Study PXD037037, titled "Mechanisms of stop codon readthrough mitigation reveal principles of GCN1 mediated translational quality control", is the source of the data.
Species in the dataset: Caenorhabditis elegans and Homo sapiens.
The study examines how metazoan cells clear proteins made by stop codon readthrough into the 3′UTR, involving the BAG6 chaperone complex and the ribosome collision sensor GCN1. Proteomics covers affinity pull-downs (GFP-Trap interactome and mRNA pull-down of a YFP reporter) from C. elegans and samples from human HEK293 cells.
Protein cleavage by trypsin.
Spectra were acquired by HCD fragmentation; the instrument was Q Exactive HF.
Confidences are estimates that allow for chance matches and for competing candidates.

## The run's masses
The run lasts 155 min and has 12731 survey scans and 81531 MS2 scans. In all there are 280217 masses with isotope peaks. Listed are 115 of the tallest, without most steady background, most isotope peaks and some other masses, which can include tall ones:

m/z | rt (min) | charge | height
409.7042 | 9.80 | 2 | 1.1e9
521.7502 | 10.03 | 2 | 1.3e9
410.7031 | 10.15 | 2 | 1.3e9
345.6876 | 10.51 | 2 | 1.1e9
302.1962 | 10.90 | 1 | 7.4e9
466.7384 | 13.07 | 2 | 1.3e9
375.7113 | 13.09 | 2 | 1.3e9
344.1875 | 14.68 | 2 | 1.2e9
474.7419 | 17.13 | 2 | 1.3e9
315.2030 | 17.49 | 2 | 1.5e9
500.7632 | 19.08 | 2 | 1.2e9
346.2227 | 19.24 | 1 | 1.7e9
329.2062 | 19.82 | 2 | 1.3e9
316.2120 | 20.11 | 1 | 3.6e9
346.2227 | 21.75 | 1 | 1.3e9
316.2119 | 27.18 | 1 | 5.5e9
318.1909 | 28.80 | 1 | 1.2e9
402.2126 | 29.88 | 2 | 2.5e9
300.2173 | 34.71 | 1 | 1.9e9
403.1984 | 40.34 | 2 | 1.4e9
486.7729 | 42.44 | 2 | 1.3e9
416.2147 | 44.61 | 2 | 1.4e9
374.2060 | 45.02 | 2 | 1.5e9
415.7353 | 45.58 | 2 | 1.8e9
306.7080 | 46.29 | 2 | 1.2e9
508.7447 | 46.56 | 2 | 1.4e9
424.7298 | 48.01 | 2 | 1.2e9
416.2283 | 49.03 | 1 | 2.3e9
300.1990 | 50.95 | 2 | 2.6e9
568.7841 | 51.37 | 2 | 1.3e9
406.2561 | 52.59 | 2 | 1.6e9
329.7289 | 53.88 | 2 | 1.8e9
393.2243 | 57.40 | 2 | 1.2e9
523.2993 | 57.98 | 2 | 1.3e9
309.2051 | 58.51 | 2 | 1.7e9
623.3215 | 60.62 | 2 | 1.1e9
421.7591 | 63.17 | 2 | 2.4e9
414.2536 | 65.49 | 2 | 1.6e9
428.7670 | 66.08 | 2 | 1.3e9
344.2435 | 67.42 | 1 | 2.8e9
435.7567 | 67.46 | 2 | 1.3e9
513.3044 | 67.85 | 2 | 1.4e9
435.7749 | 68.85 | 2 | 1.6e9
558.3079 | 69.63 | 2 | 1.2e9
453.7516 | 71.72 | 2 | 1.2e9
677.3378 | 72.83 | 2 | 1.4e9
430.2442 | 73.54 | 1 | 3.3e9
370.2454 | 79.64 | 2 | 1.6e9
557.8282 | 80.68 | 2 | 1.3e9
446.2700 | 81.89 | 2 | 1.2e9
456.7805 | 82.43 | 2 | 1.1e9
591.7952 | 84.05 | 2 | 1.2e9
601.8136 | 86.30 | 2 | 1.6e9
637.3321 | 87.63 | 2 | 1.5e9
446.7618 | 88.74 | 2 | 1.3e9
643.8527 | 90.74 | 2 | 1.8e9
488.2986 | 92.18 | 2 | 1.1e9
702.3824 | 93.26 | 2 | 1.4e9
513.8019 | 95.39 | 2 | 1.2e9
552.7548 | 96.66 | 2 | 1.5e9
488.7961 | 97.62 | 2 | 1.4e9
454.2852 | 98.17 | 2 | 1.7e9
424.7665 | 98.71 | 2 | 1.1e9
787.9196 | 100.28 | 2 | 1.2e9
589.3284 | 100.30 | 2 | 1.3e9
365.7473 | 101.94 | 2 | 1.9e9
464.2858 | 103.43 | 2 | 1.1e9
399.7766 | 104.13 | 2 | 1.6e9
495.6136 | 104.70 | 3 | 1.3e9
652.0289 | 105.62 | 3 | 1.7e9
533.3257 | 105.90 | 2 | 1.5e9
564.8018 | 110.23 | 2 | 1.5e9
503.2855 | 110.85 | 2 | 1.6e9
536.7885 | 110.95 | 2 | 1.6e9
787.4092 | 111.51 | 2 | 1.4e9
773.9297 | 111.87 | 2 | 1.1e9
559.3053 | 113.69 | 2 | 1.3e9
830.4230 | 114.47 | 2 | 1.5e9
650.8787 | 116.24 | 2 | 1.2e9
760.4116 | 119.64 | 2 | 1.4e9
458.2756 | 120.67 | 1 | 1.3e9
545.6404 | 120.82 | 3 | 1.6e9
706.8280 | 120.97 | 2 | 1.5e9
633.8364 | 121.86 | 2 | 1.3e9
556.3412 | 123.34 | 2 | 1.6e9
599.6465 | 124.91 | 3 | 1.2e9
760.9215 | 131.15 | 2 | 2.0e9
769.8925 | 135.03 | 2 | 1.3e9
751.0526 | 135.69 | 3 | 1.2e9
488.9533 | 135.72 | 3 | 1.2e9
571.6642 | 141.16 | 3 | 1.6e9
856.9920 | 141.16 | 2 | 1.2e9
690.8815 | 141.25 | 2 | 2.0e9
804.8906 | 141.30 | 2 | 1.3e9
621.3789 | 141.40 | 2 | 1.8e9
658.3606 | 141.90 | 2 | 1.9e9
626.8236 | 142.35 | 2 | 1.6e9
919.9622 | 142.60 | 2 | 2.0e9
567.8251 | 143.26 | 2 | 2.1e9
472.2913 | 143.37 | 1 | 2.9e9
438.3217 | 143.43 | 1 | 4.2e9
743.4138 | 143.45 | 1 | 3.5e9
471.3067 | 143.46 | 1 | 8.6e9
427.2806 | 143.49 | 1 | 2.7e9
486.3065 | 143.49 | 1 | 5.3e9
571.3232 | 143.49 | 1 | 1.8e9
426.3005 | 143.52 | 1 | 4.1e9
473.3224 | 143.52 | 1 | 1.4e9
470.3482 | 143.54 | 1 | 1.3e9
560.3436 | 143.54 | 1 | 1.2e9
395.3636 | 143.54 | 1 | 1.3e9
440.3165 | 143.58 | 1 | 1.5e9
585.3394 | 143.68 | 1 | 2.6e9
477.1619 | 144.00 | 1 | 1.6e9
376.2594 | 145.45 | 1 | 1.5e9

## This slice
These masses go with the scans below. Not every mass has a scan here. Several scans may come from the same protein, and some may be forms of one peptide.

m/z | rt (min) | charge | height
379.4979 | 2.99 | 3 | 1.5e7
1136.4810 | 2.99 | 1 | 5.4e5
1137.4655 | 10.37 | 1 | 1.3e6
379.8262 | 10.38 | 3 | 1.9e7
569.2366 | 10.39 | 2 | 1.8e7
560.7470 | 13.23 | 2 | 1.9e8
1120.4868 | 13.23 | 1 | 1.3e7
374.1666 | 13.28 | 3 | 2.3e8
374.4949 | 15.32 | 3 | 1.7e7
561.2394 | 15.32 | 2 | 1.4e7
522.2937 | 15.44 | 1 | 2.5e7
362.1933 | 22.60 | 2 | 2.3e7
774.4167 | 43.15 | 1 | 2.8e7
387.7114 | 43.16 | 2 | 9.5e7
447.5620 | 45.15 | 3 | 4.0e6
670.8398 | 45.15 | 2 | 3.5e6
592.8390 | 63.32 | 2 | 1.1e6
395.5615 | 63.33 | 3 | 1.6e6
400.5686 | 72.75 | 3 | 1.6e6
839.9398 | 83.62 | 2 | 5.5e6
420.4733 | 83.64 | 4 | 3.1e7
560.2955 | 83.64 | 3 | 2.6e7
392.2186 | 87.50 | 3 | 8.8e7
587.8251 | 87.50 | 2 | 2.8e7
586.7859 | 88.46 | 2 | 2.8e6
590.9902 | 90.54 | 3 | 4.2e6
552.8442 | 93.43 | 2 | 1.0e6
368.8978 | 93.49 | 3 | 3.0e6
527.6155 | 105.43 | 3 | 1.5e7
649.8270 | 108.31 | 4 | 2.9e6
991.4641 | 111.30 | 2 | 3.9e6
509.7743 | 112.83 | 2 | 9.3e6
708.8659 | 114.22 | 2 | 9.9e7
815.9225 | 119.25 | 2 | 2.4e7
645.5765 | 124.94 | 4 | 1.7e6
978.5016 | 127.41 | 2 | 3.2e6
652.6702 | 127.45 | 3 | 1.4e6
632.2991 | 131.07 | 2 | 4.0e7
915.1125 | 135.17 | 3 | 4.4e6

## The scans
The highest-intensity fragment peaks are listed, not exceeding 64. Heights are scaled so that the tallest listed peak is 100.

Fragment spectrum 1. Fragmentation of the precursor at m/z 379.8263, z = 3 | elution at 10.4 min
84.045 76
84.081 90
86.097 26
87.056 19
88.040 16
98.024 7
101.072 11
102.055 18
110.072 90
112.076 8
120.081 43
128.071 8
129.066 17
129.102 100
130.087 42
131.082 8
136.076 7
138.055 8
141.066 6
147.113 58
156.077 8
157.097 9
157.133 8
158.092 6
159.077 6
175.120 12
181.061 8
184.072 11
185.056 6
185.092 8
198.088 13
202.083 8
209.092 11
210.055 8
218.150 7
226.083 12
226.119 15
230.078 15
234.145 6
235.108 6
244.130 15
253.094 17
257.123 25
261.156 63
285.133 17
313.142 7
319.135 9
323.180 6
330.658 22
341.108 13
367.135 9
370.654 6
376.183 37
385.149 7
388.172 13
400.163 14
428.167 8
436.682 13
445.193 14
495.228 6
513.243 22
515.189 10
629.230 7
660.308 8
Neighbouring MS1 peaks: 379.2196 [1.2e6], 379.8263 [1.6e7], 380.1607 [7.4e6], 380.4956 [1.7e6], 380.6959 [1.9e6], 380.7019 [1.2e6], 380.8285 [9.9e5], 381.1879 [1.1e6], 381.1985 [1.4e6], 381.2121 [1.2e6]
Annotated peaks: 84.081 Imm-K-NH3; 87.056 Imm-N; 88.040 Imm-D; 110.072 Imm-H; 120.081 Imm-F; 129.102 y1-H2O; 130.087 y1-NH3; 131.082 y2²⁺; 147.113 y1; 185.092 b2-CH4SO; 244.130 y2-NH3; 257.123 y4²⁺; 261.156 y2; 330.658 y5²⁺; 367.135 int HN(deam)N; 376.183 y3; 388.172 y6²⁺; 400.163 int DFH; 436.682 y7-NH3²⁺; 445.193 y7²⁺; 495.228 y4-H2O; 513.243 y4; 515.189 int DFHN(deam); 660.308 y5
Candidate sequences:
1. M(ox)TNDFHN(deam)NK	95%
Protein: Small ribosomal subunit protein eS17 (rps-17, O01692)

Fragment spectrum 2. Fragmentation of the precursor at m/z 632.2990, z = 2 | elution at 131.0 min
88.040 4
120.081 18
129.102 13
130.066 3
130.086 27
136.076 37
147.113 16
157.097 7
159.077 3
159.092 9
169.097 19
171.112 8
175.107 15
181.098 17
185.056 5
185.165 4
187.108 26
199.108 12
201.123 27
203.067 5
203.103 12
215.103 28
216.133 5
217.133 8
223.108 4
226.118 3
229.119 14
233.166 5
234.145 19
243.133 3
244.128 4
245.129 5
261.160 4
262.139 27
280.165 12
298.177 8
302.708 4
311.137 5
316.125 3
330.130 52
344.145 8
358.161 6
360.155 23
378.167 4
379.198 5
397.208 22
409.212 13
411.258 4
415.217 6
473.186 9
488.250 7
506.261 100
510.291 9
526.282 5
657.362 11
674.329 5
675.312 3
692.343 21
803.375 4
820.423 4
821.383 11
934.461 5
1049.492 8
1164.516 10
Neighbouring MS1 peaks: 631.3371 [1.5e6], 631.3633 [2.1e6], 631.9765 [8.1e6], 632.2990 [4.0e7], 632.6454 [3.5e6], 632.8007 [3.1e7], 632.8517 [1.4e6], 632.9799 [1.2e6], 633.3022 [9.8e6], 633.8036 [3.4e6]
Annotated peaks: 88.040 Imm-D; 120.081 Imm-F; 129.102 y1-H2O; 130.086 y1-NH3; 147.113 y1; 159.092 Imm-W; 187.108 a2; 201.123 int DI-CO; 215.103 b2; 217.133 int PF-CO; 229.119 int DI; 243.133 int IE; 244.128 y2-H2O; 245.129 int PF; 262.139 y2; 330.130 b3; 344.145 int DDI; 358.161 int DIE; 360.155 int PFD; 409.212 y3; 473.186 int DDIE; 488.250 y4-H2O; 506.261 y4; 674.329 y5-H2O; 675.312 y5-NH3; 692.343 y5; 803.375 y6-H2O; 821.383 y6; 934.461 y7; 1049.492 y8; 1164.516 y9
Candidate sequences:
1. VDDIEWPFDK	99%
Protein: RRM domain-containing protein (sqd-1, Q4W5P0)

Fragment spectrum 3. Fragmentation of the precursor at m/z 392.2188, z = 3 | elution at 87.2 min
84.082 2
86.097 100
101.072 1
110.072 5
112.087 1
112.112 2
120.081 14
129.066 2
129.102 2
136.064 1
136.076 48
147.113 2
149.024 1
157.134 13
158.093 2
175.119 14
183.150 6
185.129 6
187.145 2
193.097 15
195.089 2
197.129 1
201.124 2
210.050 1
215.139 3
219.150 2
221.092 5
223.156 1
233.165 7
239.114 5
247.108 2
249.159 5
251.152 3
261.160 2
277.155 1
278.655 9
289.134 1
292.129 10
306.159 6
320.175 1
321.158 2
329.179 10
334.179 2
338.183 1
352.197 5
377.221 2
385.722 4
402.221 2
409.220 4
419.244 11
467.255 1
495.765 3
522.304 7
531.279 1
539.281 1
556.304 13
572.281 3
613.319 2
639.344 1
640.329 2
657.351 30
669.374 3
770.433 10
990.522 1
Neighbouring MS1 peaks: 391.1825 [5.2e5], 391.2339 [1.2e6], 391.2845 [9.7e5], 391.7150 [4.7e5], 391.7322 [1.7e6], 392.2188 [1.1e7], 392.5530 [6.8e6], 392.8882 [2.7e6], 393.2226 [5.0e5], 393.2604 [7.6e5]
Annotated peaks: 86.097 Imm-L/I; 101.072 int AG-CO; 110.072 Imm-H; 112.087 Imm-R-NH3; 129.066 int AG; 136.076 Imm-Y; 157.134 a2; 158.093 y1-NH3; 175.119 y1; 185.129 b2; 187.145 int IT-CO; 193.097 int GY-CO; 197.129 int IT-H2O; 215.139 int IT; 221.092 int GY; 223.156 int HL-CO; 239.114 int TH; 249.159 int YI-CO; 251.152 int HL; 277.155 int YI; 278.655 y4²⁺; 289.134 y2-NH3; 292.129 int AGY; 306.159 y2; 320.175 y5-H2O²⁺; 329.179 y5²⁺; 334.179 int GYI; 352.197 int ITH; 385.722 y6²⁺; 402.221 y3-NH3; 419.244 y3; 467.255 y7²⁺; 495.765 y8²⁺; 531.279 y9²⁺; 539.281 y4-NH3; 556.304 y4; 639.344 y5-H2O; 640.329 y5-NH3; 657.351 y5; 770.433 y6; 990.522 y8
Candidate sequences:
1. IAGYITHLMR	99%
Protein: Small ribosomal subunit protein eS17 (rps-17, O01692)

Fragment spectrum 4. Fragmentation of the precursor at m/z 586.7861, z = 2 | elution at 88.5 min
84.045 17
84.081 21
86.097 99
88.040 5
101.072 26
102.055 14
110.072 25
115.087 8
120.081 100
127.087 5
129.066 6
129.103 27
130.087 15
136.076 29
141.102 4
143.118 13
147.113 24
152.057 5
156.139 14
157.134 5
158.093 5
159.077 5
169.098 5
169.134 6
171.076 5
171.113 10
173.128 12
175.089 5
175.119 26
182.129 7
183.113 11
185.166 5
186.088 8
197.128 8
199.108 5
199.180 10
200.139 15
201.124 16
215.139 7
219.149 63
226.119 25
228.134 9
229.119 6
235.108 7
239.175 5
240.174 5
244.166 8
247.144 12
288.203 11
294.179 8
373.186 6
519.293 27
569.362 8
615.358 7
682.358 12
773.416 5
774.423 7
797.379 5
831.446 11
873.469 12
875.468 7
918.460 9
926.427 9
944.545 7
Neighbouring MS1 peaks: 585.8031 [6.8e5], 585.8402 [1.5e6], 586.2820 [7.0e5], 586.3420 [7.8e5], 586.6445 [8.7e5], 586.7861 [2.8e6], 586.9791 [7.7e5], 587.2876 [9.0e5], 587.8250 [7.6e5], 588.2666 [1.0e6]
Annotated peaks: 84.045 Imm-E-H2O; 84.081 Imm-K-NH3; 88.040 Imm-D; 101.072 Imm-Q; 102.055 Imm-E; 120.081 Imm-F; 129.103 y1-H2O; 130.087 y1-NH3; 136.076 Imm-Y; 147.113 y1; 219.149 a2; 247.144 b2; 294.179 y2; 373.186 int PQF; 519.293 y4; 682.358 y5; 797.379 y6; 926.427 y7
Candidate sequences:
1. FVEDYPQFK	99%
Protein: Vacuolar protein sorting-associated protein 45 (vps-45, H2KYN0)

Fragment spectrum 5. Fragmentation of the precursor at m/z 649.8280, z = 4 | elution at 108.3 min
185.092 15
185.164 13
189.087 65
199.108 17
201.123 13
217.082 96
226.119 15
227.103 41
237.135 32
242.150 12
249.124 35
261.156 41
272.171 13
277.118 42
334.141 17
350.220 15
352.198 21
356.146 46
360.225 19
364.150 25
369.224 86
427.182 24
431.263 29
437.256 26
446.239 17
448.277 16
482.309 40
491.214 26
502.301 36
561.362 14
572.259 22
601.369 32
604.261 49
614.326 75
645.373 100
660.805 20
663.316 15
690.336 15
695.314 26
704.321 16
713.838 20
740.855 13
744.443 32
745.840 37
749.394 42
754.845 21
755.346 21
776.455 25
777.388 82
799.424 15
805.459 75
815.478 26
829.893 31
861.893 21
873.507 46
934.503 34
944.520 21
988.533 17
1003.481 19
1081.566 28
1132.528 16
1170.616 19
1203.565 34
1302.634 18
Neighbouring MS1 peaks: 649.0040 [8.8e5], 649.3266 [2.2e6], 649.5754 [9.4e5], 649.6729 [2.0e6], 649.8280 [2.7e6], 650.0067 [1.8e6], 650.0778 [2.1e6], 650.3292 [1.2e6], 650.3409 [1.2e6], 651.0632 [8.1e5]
Annotated peaks: 437.256 y8²⁺; 448.277 y4; 491.214 b7²⁺; 561.362 y5; 604.261 b9²⁺; 660.805 b10²⁺; 695.314 b11-H2O²⁺; 704.321 b11²⁺; 745.840 b12-H2O²⁺; 754.845 b12²⁺; 755.346 b12²⁺ isotope; 776.455 y7; 799.424 y15-NH3²⁺; 861.893 b14²⁺; 873.507 y8; 988.533 y9
Candidate sequences:
1. ERRDNYM(ox)PEISTVDPSQLTSIK at M+1	90%
Protein: Small ribosomal subunit protein eS17 (rps-17, O01692)

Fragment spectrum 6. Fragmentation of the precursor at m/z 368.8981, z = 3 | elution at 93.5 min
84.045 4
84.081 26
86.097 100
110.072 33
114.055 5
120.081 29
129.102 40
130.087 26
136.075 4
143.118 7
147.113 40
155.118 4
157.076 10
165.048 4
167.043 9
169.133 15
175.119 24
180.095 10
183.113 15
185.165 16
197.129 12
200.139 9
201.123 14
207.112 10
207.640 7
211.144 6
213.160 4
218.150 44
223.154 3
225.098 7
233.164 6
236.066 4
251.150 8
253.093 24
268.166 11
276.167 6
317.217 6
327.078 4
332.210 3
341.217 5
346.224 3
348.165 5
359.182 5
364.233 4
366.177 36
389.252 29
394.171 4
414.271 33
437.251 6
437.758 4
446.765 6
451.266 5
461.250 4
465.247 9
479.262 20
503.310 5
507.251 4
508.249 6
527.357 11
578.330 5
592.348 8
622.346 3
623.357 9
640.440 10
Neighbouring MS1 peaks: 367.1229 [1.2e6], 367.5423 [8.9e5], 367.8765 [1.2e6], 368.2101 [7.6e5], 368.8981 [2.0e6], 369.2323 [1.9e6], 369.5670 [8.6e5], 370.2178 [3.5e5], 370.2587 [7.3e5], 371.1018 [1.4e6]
Annotated peaks: 84.081 Imm-K-NH3; 86.097 Imm-L/I; 110.072 Imm-H; 129.102 y1-H2O; 130.087 y1-NH3; 147.113 y1; 169.133 int PV-CO; 185.165 a2; 197.129 int PV; 200.139 y2-H2O; 201.123 y2-NH3; 207.640 y4²⁺; 211.144 int LP; 213.160 b2; 218.150 y2; 223.154 int HL-CO; 225.098 int DH-CO; 251.150 int HL; 253.093 int DH; 268.166 int PVA; 317.217 y3; 364.233 int HLL; 366.177 int LDH; 389.252 y7²⁺; 414.271 y4; 437.251 a4; 437.758 y8-H2O²⁺; 446.765 y8²⁺; 465.247 b4; 479.262 int LDHL; 503.310 y9²⁺; 527.357 y5; 578.330 b5; 640.440 y6
Candidate sequences:
1. VLDHLLPVAK	99%
Protein: C2H2-type domain-containing protein (CELE_Y6B3B.9, Q9U1T1)

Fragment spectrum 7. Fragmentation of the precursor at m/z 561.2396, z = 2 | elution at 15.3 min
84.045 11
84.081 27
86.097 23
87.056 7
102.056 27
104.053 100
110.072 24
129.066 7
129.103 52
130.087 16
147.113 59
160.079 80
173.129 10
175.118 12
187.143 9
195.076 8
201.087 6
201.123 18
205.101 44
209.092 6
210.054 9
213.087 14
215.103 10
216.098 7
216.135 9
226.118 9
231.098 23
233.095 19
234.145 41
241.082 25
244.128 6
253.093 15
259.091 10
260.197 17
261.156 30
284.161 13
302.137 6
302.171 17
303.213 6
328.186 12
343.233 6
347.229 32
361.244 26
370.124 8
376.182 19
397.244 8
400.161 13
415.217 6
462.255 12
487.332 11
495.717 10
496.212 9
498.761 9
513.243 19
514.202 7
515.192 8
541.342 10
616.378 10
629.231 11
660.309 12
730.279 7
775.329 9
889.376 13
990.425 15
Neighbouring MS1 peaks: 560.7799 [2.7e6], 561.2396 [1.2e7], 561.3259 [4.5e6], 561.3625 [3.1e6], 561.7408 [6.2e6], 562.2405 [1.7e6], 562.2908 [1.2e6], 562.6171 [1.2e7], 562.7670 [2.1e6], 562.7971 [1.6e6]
Compared with scan 1, this peptide measures about 15.99 Da lighter. Shared peaks include that scan's y1, y2, y3, y4 and y5.
Annotated peaks: 84.081 Imm-K-NH3; 87.056 Imm-N; 104.053 Imm-M; 110.072 Imm-H; 129.103 y1-H2O; 130.087 y1-NH3; 147.113 y1; 205.101 a2; 233.095 b2; 244.128 y2-NH3; 261.156 y2; 376.182 y3; 400.161 int DFH; 495.717 y8²⁺; 496.212 y4-NH3; 513.243 y4; 514.202 int NDFH; 660.309 y5; 775.329 y6; 889.376 y7; 990.425 y8
Candidate sequences:
1. MTNDFHN(deam)NK	90%
2. MTNDFHNN(deam)K	10%
Protein: Small ribosomal subunit protein eS17 (rps-17, O01692)

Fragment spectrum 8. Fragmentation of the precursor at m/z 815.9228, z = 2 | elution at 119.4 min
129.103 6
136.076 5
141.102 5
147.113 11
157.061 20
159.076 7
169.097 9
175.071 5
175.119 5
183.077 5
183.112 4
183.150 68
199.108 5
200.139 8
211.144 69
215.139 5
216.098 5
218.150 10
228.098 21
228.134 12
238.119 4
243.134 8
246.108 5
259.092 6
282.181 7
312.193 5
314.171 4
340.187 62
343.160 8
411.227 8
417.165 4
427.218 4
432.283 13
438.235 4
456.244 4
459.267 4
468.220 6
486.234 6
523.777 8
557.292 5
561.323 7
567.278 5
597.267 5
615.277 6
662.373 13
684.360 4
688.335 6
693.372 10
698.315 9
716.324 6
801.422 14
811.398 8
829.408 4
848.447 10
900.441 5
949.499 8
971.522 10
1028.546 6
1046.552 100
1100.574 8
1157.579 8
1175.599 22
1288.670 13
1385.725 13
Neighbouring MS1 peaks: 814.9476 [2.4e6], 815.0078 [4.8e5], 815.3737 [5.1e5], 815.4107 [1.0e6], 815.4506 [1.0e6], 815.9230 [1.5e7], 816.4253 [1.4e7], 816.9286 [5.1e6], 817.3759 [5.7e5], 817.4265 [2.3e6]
Annotated peaks: 129.103 y1-H2O; 141.102 int AP-CO; 147.113 y1; 157.061 b2-H2O; 159.076 int SA; 169.097 int AP; 175.071 b2; 183.150 int PL-CO; 199.108 int PT; 200.139 y2-H2O; 211.144 int PL; 215.139 int TL; 218.150 y2; 228.098 b3-H2O; 243.134 int LE; 246.108 b3; 282.181 int APL; 340.187 int PLE; 343.160 b4; 411.227 int APLE; 432.283 y4; 438.235 b5-H2O; 456.244 b5; 486.234 int PTWT; 523.777 y9²⁺; 561.323 y5; 567.278 b6-H2O; 615.277 int PTWTE; 662.373 y6; 684.360 y12-H2O²⁺; 693.372 y12²⁺; 716.324 int PTWTET; 848.447 y7; 949.499 y8; 1028.546 y9-H2O; 1046.552 y9; 1157.579 y10-H2O; 1175.599 y10; 1288.670 y11; 1385.725 y12
Candidate sequences:
1. SSAPLEPTWTETLAK	99%
Protein: Rab5-interacting protein (CELE_F44E7.9, O16254)

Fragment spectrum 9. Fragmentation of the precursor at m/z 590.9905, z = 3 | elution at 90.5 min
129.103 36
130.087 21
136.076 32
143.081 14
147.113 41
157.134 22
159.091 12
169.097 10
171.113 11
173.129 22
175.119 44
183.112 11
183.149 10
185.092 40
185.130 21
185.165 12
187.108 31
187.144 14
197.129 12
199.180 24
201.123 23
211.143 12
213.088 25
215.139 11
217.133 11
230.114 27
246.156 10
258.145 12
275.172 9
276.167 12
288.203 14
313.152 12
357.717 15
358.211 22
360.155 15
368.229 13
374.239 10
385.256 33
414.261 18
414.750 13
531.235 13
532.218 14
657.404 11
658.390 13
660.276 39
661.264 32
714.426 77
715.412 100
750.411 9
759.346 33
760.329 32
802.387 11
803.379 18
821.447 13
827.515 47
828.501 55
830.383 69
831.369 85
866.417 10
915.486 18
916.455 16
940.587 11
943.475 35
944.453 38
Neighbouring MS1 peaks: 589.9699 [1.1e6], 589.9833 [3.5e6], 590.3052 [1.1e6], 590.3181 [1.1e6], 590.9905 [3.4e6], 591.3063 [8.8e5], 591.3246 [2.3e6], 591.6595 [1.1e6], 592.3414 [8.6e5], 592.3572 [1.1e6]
Annotated peaks: 175.119 y1; 258.145 int IGS; 288.203 y2; 358.211 y6²⁺; 368.229 y3-NH3; 385.256 y3; 414.750 y7²⁺; 531.235 b4; 658.390 y5; 660.276 b5; 715.412 y6; 759.346 b6; 802.387 a7; 828.501 y7; 830.383 b7; 943.475 b8
Candidate sequences:
1. RVC(cam)DEVAIIGSK(cm)PLR	75%
2. none of these	25%
Protein: Small ribosomal subunit protein eS17 (rps-17, O01692), if the peptide is right

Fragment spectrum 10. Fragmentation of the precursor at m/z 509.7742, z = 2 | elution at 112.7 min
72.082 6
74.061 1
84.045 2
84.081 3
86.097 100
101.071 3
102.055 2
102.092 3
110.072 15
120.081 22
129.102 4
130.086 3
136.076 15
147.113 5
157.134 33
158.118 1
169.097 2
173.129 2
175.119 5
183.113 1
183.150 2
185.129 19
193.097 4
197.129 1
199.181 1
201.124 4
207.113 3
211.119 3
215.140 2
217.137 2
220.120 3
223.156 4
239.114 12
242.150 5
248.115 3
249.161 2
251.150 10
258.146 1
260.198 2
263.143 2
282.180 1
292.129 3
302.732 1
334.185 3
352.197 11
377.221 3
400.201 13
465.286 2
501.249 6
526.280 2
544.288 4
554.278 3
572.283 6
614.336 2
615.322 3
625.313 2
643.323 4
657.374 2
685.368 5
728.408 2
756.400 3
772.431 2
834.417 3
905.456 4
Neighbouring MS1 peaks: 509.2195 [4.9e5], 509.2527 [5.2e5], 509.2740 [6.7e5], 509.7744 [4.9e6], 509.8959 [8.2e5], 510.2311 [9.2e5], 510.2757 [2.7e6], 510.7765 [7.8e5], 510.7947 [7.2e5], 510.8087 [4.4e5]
Relative to scan 3, the neutral mass is about 156.10 Da lighter. The peaks in common include that scan's b2. Shifted by that mass: scan 3's y3 to 263.143 (y2 here), y4 to 400.201 (y3 here), y5 to 501.249 (y4 here), y6 to 614.336 (y5 here), y8 to 834.417 (y7 here).
Annotated peaks: 74.061 Imm-T; 86.097 Imm-L/I; 110.072 Imm-H; 136.076 Imm-Y; 157.134 a2; 185.129 b2; 197.129 int IT-H2O; 211.119 int TH-CO; 215.140 int IT; 223.156 int HL-CO; 239.114 int TH; 242.150 b3; 251.150 int HL; 263.143 y2; 292.129 int AGY; 334.185 int ITH-H2O; 352.197 int ITH; 400.201 y3; 465.286 int ITHL; 501.249 y4; 614.336 y5; 728.408 a7; 756.400 b7; 834.417 y7; 905.456 y8
Candidate sequences:
1. IAGYITHLM	99%
Protein: Small ribosomal subunit protein eS17 (rps-17, O01692)

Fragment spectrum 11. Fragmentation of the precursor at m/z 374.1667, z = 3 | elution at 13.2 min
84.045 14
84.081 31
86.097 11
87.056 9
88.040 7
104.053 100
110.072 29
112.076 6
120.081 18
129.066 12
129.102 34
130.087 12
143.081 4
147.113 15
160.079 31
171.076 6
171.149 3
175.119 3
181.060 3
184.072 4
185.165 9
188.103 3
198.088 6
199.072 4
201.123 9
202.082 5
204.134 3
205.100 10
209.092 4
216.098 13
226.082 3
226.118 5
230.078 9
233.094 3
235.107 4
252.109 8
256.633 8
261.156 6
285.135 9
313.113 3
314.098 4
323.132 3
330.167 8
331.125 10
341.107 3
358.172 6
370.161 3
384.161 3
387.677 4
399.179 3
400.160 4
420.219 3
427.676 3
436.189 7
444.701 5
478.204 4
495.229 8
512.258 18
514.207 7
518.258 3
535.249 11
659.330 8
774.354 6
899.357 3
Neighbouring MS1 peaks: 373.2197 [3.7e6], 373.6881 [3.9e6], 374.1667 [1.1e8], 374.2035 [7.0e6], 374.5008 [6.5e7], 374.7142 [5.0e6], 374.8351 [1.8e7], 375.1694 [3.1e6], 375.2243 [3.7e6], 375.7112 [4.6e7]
Compared with scan 7, the neutral mass is about 0.99 Da lighter. Shared peaks include scan 7's b2, y1 and y2. Shifted by that mass, divided by the ion's charge: scan 7's y4 to 512.258, y5 to 659.330, y6 to 774.354, y8²⁺ to 495.229.
Annotated peaks: 84.081 Imm-K-NH3; 87.056 Imm-N; 88.040 Imm-D; 104.053 Imm-M; 110.072 Imm-H; 120.081 Imm-F; 129.102 y1-H2O; 130.087 y1-NH3; 147.113 y1; 188.103 y3²⁺; 198.088 int TN-H2O; 202.082 int ND-CO; 205.100 a2; 216.098 int TN; 230.078 int ND; 233.094 b2; 252.109 int HN; 256.633 y4²⁺; 261.156 y2; 285.135 int FH; 313.113 int TND-H2O; 330.167 y5²⁺; 331.125 int TND; 358.172 y3-NH3; 387.677 y6²⁺; 399.179 int FHN; 400.160 int DFH; 436.189 y7-NH3²⁺; 444.701 y7²⁺; 495.229 y8²⁺; 512.258 y4; 514.207 int NDFH; 659.330 y5; 774.354 y6
Candidate sequences:
1. MTNDFHNNK	99%
Protein: Small ribosomal subunit protein eS17 (rps-17, O01692)

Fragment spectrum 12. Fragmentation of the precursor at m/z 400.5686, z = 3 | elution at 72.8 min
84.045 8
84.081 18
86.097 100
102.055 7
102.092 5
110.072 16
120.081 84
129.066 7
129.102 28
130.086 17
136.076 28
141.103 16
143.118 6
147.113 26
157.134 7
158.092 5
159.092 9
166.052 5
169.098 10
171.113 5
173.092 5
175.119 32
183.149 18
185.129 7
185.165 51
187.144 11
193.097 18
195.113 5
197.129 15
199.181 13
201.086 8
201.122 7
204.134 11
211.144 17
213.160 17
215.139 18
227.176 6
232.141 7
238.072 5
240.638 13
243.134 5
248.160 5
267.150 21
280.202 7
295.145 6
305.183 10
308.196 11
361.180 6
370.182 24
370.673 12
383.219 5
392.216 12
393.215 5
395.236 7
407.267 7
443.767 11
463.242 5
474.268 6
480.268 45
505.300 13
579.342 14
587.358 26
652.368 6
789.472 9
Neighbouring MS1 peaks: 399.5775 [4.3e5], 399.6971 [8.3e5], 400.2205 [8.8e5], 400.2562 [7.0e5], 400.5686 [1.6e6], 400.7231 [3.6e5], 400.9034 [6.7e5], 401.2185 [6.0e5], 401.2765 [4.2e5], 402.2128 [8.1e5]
Annotated peaks: 84.045 Imm-E-H2O; 86.097 Imm-L/I; 102.055 a1; 110.072 Imm-H; 158.092 y1-NH3; 175.119 y1; 215.139 a2; 240.638 y4²⁺; 243.134 b2; 308.196 int PPI; 383.219 y3; 393.215 b4-H2O; 407.267 int PPIV; 443.767 y8²⁺; 463.242 y4-NH3; 480.268 y4; 579.342 y5; 789.472 y7
Candidate sequences:
1. EIAPPIVPAHR	99%
Protein: EH domain-binding protein 1 (ehbp-1, G5ECW3)

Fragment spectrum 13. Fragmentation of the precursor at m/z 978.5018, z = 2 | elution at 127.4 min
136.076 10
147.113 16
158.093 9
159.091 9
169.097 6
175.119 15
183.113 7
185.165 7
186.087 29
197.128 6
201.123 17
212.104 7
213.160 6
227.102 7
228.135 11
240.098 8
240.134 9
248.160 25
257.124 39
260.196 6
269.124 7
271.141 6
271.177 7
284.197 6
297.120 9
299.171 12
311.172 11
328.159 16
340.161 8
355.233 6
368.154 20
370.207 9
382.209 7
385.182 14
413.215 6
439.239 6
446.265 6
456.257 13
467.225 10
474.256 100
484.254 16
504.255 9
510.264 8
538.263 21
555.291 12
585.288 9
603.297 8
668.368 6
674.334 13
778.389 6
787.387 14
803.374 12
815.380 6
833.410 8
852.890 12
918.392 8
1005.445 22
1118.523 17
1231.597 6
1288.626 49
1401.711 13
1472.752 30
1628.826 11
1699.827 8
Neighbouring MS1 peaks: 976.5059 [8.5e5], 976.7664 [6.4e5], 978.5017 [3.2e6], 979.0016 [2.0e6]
Annotated peaks: 147.113 y1; 158.093 a2; 183.113 int IS-H2O; 186.087 b2; 201.123 int IS; 227.102 int EP; 228.135 int AGV; 240.098 b3-NH3; 248.160 y2; 257.124 b3; 271.141 int AAAG; 284.197 int VAI; 299.171 int AAGV; 328.159 b4; 355.233 int AIGL; 368.154 b5-NH3; 385.182 b5; 456.257 a6; 467.225 b6-NH3; 474.256 y4; 484.254 b6; 538.263 b7-NH3; 555.291 b7; 585.288 y5-H2O; 603.297 y5; 668.368 b8; 674.334 y6; 803.374 y7; 918.392 y8; 1005.445 y9; 1118.523 y10; 1231.597 y11; 1288.626 y12; 1401.711 y13; 1472.752 y14; 1628.826 y16
Candidate sequences:
1. NAAAGVAIGLISDEAEPETK	99%
Protein: polyribonucleotide nucleotidyltransferase (pnpt-1, Q965N3)

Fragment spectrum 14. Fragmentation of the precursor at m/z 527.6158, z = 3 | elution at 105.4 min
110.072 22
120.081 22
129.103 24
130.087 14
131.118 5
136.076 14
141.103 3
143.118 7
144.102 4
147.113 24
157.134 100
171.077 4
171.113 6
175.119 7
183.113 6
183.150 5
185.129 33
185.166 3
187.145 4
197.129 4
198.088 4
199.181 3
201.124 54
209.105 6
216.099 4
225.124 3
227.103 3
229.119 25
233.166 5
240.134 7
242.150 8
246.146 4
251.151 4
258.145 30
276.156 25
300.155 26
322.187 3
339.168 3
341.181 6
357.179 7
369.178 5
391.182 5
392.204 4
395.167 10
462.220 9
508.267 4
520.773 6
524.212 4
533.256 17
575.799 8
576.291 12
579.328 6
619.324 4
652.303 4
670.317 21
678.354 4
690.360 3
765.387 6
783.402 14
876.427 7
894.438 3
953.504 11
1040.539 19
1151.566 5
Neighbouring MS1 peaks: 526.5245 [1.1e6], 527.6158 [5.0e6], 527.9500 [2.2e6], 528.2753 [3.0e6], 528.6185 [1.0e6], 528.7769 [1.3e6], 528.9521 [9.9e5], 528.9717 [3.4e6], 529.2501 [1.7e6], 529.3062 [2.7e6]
Annotated peaks: 110.072 Imm-H; 129.103 y1-H2O; 130.087 y1-NH3; 143.118 int GI-CO; 147.113 y1; 157.134 a2; 171.113 int GI; 185.129 b2; 198.088 int QS-H2O; 201.124 int LD-CO; 209.105 int HA; 216.099 int QS; 229.119 int LD; 242.150 int LQ; 251.151 int LH; 258.145 y2-H2O; 276.156 y2; 300.155 b3; 322.187 int LHA; 357.179 int DLQ; 391.182 y3; 392.204 y7²⁺; 395.167 int HAAD; 462.220 y4; 520.773 y10²⁺; 533.256 y5; 575.799 y11-H2O²⁺; 576.291 y11-NH3²⁺; 652.303 y6-H2O; 670.317 y6; 765.387 y7-H2O; 783.402 y7; 953.504 y9; 1040.539 y10; 1151.566 y11-NH3
Candidate sequences:
1. ALDLQSGILHAADEK	99%
Protein: Probable 26S proteasome regulatory subunit rpn-6.1 (rpn-6.1, Q20938)

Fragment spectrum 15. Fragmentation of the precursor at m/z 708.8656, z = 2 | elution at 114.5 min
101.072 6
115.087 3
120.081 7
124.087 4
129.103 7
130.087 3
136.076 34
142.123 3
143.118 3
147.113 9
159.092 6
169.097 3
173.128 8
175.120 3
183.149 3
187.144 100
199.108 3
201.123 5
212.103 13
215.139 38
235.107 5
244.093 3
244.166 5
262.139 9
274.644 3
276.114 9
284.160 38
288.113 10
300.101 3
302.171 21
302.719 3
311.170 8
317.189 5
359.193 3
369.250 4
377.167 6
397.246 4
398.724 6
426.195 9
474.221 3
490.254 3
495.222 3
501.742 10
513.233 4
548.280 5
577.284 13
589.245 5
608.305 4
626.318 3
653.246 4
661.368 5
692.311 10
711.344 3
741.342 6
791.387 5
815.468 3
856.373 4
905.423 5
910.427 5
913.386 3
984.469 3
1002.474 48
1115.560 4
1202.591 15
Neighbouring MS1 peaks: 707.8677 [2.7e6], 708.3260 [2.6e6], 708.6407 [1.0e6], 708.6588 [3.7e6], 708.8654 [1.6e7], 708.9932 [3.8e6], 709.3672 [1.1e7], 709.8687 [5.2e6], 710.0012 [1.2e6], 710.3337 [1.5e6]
Annotated peaks: 129.103 y1-H2O; 130.087 y1-NH3; 147.113 y1; 173.128 int IS-CO; 187.144 a2; 201.123 int IS; 212.103 int PN; 215.139 b2; 262.139 y2; 284.160 b3-H2O; 302.171 b3; 311.170 int PNV; 377.167 y3; 397.246 b4-H2O; 490.254 y4; 501.742 y9²⁺; 513.233 int PNVDS; 577.284 y5; 626.318 int PNVDSI; 692.311 y6; 791.387 y7; 905.423 y8; 984.469 y9-H2O; 1002.474 y9; 1115.560 y10; 1202.591 y11
Candidate sequences:
1. TISLPNVDSIDDK	99%
Protein: Troponin I 2 (unc-27, Q9GYF1)

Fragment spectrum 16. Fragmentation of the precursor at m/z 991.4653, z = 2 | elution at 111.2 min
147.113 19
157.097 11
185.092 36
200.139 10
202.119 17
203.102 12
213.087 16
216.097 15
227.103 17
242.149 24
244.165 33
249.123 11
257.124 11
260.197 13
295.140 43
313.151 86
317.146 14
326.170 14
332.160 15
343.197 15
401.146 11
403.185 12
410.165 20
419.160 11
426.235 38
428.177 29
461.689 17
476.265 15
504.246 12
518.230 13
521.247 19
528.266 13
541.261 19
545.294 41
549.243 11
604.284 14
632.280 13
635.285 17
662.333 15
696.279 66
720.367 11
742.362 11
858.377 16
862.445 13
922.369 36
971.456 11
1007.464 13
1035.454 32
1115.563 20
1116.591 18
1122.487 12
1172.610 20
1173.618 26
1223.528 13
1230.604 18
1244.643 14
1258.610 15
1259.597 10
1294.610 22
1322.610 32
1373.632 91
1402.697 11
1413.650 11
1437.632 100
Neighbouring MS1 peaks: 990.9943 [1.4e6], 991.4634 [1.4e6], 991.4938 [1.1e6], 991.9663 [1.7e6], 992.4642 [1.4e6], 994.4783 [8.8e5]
Annotated peaks: 295.140 int PSQ-H2O; 313.151 int PSQ; 343.197 y3-H2O; 403.185 int STVD; 426.235 int PSQL; 428.177 int DPSQ; 518.230 b8²⁺; 521.247 a4; 528.266 y5-NH3; 545.294 y5; 549.243 b4; 632.280 b5-CH4SO; 696.279 b5; 742.362 y7-NH3; 858.377 b7-CH4SO; 922.369 b7; 971.456 b8-CH4SO; 1007.464 a8; 1035.454 b8; 1122.487 b9; 1223.528 b10; 1258.610 b11-CH4SO; 1294.610 a11; 1322.610 b11; 1373.632 b12-CH4SO; 1437.632 b12
Candidate sequences:
1. RDNYM(ox)PEISTVDPSQLT	99%
Protein: Small ribosomal subunit protein eS17 (rps-17, O01692)

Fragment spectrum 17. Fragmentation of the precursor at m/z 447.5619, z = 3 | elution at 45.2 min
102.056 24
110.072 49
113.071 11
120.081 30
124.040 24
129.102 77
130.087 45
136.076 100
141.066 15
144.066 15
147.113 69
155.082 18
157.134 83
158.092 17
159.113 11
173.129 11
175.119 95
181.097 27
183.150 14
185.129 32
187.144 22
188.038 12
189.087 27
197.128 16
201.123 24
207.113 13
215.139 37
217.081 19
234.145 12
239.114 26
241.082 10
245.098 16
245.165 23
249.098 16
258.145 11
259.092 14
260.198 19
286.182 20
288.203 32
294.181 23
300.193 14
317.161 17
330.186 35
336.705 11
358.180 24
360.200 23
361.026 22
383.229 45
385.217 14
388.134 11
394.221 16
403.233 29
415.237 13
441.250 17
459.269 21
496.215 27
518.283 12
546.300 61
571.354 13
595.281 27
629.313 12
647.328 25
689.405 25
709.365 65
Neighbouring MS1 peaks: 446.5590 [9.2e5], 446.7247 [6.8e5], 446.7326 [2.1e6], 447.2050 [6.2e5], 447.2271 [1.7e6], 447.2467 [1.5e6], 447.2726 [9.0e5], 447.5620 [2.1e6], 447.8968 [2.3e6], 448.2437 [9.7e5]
Annotated peaks: 102.056 Imm-E; 110.072 Imm-H; 129.102 y1-H2O; 130.087 y1-NH3; 147.113 y1; 239.114 b2; 260.198 y2; 496.215 b5; 518.283 y4; 595.281 b6; 629.313 y5-H2O; 647.328 y5
Candidate sequences:
1. THEAGVVEEEIK	99%
Protein: Hydroxysteroid dehydrogenase-like protein 2 (dhs-6, Q09979)

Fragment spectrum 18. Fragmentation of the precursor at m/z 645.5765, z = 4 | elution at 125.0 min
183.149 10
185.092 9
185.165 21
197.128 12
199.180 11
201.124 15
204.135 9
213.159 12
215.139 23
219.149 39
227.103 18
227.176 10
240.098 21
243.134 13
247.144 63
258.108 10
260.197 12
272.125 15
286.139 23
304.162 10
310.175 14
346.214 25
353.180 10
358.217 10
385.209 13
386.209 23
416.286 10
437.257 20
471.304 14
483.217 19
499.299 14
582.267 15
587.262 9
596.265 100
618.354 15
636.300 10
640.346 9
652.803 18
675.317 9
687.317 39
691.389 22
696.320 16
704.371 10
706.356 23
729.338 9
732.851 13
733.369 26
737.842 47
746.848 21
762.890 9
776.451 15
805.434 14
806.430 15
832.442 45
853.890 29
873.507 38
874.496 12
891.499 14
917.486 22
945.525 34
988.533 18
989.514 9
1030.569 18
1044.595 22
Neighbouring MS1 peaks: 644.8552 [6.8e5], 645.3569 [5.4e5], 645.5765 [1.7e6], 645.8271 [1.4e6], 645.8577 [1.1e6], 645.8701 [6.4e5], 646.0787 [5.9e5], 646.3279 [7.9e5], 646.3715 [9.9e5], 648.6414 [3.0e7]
Annotated peaks: 260.197 y2; 437.257 y8²⁺; 483.217 b7²⁺; 587.262 b9-H2O²⁺; 596.265 b9²⁺; 652.803 b10²⁺; 687.317 b11-H2O²⁺; 696.320 b11²⁺; 737.842 b12-H2O²⁺; 746.848 b12²⁺; 776.451 y7; 853.890 b14²⁺; 873.507 y8; 988.533 y9
Candidate sequences:
1. ERRDNYMPEISTVDPSQLTSIK	90%
Protein: Small ribosomal subunit protein eS17 (rps-17, O01692)

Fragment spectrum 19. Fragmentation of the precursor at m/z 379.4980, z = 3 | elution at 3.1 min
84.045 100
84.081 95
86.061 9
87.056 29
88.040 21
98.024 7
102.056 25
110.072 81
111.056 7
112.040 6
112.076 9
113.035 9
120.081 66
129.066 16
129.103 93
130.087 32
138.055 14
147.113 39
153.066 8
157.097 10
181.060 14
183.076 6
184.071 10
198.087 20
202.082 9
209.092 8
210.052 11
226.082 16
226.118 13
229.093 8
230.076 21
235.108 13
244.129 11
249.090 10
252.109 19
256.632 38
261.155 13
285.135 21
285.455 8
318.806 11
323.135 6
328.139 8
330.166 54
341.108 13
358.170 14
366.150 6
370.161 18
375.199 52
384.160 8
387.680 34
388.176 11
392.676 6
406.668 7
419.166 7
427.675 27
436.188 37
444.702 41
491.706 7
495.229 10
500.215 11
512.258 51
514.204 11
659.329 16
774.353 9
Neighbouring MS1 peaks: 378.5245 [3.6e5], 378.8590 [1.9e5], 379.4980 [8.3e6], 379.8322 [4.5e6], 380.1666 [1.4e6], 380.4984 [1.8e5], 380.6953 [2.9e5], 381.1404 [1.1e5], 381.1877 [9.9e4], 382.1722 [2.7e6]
Relative to scan 1, the neutral mass is about 0.98 Da lighter. The peaks in common include scan 1's y1 and y2. Moved by the same mass, divided by the ion's charge: scan 1's y3 to 375.199, y4 to 512.258, y4²⁺ to 256.632, y5 to 659.329, y5²⁺ to 330.166.
Annotated peaks: 84.081 Imm-K-NH3; 87.056 Imm-N; 88.040 Imm-D; 110.072 Imm-H; 120.081 Imm-F; 129.103 y1-H2O; 130.087 y1-NH3; 147.113 y1; 202.082 int ND-CO; 229.093 int NN; 230.076 int ND; 244.129 y2-NH3; 249.090 b2; 252.109 int HN; 256.632 y4²⁺; 261.155 y2; 285.135 int FH; 330.166 y5²⁺; 358.170 y3-NH3; 366.150 int HNN; 375.199 y3; 387.680 y6²⁺; 436.188 y7-NH3²⁺; 444.702 y7²⁺; 495.229 y8²⁺; 512.258 y4; 514.204 int NDFH; 659.329 y5; 774.353 y6
Candidate sequences:
1. M(ox)TNDFHNNK	99%
Protein: Small ribosomal subunit protein eS17 (rps-17, O01692)

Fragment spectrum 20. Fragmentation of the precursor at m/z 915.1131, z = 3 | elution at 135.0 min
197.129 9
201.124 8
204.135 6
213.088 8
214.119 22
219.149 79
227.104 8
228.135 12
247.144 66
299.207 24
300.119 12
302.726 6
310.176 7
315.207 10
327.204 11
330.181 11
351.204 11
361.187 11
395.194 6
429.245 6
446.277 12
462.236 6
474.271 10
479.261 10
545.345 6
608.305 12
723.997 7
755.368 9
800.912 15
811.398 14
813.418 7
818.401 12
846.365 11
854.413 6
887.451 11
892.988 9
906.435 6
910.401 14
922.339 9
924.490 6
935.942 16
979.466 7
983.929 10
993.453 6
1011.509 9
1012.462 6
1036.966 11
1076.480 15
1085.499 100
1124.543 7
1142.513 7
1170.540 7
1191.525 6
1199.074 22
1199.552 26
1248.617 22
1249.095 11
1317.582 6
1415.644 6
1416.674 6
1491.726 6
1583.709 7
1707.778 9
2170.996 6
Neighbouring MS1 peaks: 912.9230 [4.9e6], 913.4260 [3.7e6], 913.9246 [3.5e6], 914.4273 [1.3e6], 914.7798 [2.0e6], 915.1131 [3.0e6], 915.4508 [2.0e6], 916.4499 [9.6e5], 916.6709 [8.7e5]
Annotated peaks: 204.135 y2; 214.119 int VGG; 219.149 a2; 228.135 int GGL; 247.144 b2; 300.119 int PSD; 327.204 int VGGL; 351.204 y3; 361.187 int FVGG; 462.236 y4-NH3; 479.261 y4; 608.305 y5; 755.368 y6; 854.413 y14²⁺; 935.942 y15²⁺; 979.466 y8; 993.453 y16²⁺; 1036.966 y17²⁺; 1076.480 y18-H2O²⁺; 1085.499 y18²⁺; 1170.540 y20²⁺; 1199.074 y21²⁺; 1248.617 y22²⁺; 1491.726 y12; 1707.778 y14
Candidate sequences:
1. VFVGGLPSDYSEQDLRSHFEQFGK at M+1	99%
Protein: RRM domain-containing protein (sqd-1, Q4W5P0)

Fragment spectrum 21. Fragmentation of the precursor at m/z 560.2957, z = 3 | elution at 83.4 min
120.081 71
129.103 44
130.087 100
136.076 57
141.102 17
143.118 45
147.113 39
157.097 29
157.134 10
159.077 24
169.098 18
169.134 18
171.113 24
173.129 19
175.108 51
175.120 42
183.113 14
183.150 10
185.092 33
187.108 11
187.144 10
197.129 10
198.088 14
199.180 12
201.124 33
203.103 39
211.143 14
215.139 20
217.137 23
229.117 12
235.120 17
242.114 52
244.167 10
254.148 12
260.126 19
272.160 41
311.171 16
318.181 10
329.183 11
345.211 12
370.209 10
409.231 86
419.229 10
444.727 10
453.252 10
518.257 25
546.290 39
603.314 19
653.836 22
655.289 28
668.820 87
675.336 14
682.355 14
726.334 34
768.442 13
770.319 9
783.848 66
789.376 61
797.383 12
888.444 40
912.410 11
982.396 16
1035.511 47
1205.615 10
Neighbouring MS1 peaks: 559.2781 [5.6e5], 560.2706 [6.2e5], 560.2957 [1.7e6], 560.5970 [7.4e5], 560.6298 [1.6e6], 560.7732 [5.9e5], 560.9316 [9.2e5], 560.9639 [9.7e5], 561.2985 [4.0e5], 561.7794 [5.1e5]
Annotated peaks: 120.081 Imm-F; 175.108 a2; 175.120 y1; 185.092 b2-H2O; 203.103 b2; 242.114 b3-H2O; 254.148 int TGI-H2O; 260.126 b3; 272.160 int TGI; 318.181 int GLF; 329.183 int GITG; 409.231 y3; 419.229 int TGLF; 444.727 y7²⁺; 518.257 y8²⁺; 546.290 y4; 603.314 y10²⁺; 653.836 y11²⁺; 675.336 y5; 789.376 y6; 888.444 y7; 1035.511 y8; 1205.615 y10
Candidate sequences:
1. TTGITGLFVNEHPHR	99%
Protein: Probable NADH dehydrogenase [ubiquinone] 1 alpha subcomplex subunit 5 (ndua-5, Q18359)

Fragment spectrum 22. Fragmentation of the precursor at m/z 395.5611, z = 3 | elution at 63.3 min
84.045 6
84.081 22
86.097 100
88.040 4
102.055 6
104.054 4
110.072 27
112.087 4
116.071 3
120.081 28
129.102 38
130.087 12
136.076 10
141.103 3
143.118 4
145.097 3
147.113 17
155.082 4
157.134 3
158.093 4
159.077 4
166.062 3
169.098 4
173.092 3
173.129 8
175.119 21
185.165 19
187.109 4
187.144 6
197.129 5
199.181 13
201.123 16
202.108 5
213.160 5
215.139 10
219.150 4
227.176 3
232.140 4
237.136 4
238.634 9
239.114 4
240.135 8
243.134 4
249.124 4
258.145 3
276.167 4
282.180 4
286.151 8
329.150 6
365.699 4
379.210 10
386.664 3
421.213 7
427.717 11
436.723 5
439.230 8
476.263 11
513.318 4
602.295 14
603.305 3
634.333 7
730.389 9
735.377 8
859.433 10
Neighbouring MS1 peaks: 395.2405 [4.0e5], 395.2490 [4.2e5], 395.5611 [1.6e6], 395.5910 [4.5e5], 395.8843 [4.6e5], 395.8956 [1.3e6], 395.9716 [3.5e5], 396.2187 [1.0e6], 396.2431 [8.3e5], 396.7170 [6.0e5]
Annotated peaks: 84.045 Imm-E-H2O; 84.081 Imm-K-NH3; 86.097 Imm-L/I; 102.055 Imm-E; 112.087 Imm-R-NH3; 136.076 Imm-Y; 158.093 y1-NH3; 175.119 y1; 185.165 a2; 213.160 b2; 276.167 y2; 365.699 y5²⁺; 439.230 y3; 602.295 y4; 730.389 y5; 859.433 y6
Candidate sequences:
1. VLIEKYYTR	90%
2. VIIEKYYTR	5%
Protein: Small ribosomal subunit protein eS17 (rps-17, O01692) (or a close relative)

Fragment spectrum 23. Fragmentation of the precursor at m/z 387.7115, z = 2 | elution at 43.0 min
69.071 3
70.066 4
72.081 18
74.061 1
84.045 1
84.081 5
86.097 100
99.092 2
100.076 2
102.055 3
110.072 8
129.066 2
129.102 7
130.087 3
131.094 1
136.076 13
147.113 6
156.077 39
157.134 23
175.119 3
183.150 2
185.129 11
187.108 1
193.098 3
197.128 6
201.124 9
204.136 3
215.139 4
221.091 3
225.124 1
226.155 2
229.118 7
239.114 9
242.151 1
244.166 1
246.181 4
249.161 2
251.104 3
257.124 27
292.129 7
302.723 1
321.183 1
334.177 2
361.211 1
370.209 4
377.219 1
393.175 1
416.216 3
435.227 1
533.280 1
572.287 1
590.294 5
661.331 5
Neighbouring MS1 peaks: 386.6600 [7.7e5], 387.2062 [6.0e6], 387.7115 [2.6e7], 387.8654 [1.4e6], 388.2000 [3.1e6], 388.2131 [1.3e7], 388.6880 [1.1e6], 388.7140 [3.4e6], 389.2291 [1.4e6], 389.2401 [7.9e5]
Compared with scan 10, the neutral mass is about 244.13 Da lighter. Shared peaks include that scan's b2 and b3. Shifted by that mass: scan 10's y3 to 156.077 (y1 here), y4 to 257.124 (y2 here), y5 to 370.209 (y3 here), y7 to 590.294 (y5 here), y8 to 661.331 (y6 here).
Annotated peaks: 74.061 Imm-T; 86.097 Imm-L/I; 110.072 Imm-H; 129.066 int AG; 136.076 Imm-Y; 156.077 y1; 157.134 a2; 185.129 b2; 193.098 int GY-CO; 197.128 int IT-H2O; 215.139 int IT; 221.091 int GY; 239.114 y2-H2O; 242.151 b3; 257.124 y2; 292.129 int AGY; 334.177 int GYI; 370.209 y3; 435.227 int GYIT; 572.287 y5-H2O; 590.294 y5; 661.331 y6
Candidate sequences:
1. IAGYITH	99%
Protein: Small ribosomal subunit protein eS17 (rps-17, O01692)

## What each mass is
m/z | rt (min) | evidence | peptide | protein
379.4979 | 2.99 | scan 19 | M(ox)TNDFHNNK | rps-17
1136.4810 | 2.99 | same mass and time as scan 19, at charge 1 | M(ox)TNDFHNNK | rps-17
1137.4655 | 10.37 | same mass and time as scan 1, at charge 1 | M(ox)TNDFHN(deam)NK | rps-17
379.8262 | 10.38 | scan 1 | M(ox)TNDFHN(deam)NK | rps-17
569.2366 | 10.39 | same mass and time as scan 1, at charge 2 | M(ox)TNDFHN(deam)NK | rps-17
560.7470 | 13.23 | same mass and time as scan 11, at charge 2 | MTNDFHNNK | rps-17
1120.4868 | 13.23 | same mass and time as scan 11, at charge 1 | MTNDFHNNK | rps-17
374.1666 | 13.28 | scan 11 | MTNDFHNNK | rps-17
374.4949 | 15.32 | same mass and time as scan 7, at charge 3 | MTNDFHN(deam)NK (site uncertain) | rps-17
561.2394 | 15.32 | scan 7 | MTNDFHN(deam)NK (site uncertain) | rps-17
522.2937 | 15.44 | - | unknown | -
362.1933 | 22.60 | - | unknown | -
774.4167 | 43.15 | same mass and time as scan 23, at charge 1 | IAGYITH | rps-17
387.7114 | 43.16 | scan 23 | IAGYITH | rps-17
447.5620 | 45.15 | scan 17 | THEAGVVEEEIK | dhs-6
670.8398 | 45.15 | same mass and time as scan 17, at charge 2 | THEAGVVEEEIK | dhs-6
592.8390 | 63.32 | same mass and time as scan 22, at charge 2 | VLIEKYYTR | rps-17 (or a close relative)
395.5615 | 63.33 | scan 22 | VLIEKYYTR | rps-17 (or a close relative)
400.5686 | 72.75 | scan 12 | EIAPPIVPAHR | ehbp-1
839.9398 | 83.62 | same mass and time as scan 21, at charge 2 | TTGITGLFVNEHPHR | ndua-5
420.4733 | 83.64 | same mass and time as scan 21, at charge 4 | TTGITGLFVNEHPHR | ndua-5
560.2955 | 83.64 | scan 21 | TTGITGLFVNEHPHR | ndua-5
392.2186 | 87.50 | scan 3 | IAGYITHLMR | rps-17
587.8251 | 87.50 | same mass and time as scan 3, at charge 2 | IAGYITHLMR | rps-17
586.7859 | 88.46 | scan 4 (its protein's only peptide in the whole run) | FVEDYPQFK | vps-45 (rests on one peptide)
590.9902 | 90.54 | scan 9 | RVC(cam)DEVAIIGSK(cm)PLR (uncertain) | rps-17, if the peptide is right
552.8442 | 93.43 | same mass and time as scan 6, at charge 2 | VLDHLLPVAK | C2H2-type domain-containing protein (Q9U1T1)
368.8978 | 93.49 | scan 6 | VLDHLLPVAK | C2H2-type domain-containing protein (Q9U1T1)
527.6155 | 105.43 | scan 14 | ALDLQSGILHAADEK | rpn-6.1
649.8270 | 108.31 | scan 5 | ERRDNYM(ox)PEISTVDPSQLTSIK at M+1 | rps-17
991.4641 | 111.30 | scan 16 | RDNYM(ox)PEISTVDPSQLT | rps-17
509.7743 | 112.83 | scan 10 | IAGYITHLM | rps-17
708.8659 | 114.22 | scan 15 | TISLPNVDSIDDK | unc-27
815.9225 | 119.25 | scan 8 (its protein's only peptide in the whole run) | SSAPLEPTWTETLAK | Rab5-interacting protein (O16254) (rests on one peptide)
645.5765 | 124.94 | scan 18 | ERRDNYMPEISTVDPSQLTSIK | rps-17
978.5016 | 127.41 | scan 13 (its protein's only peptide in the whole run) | NAAAGVAIGLISDEAEPETK | pnpt-1 (rests on one peptide)
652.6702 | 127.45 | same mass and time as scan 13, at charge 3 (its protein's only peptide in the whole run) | NAAAGVAIGLISDEAEPETK | pnpt-1 (rests on one peptide)
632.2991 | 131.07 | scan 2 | VDDIEWPFDK | sqd-1
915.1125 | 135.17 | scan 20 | VFVGGLPSDYSEQDLRSHFEQFGK at M+1 | sqd-1

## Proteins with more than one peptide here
- Scans 1, 3, 5, 7, 10, 11, 16, 18, 19, 22 and 23: 7 peptides of Small ribosomal subunit protein eS17 (rps-17, O01692). These scans cover residues 15-32, 50-59 and 79-100 of its 130 residues. 1 of the peptides could also come from a close relative. Scan 9 may belong here too.
- Scans 2 and 20: 2 peptides of RRM domain-containing protein (sqd-1, Q4W5P0). These scans cover residues 112-145 of its 308 residues.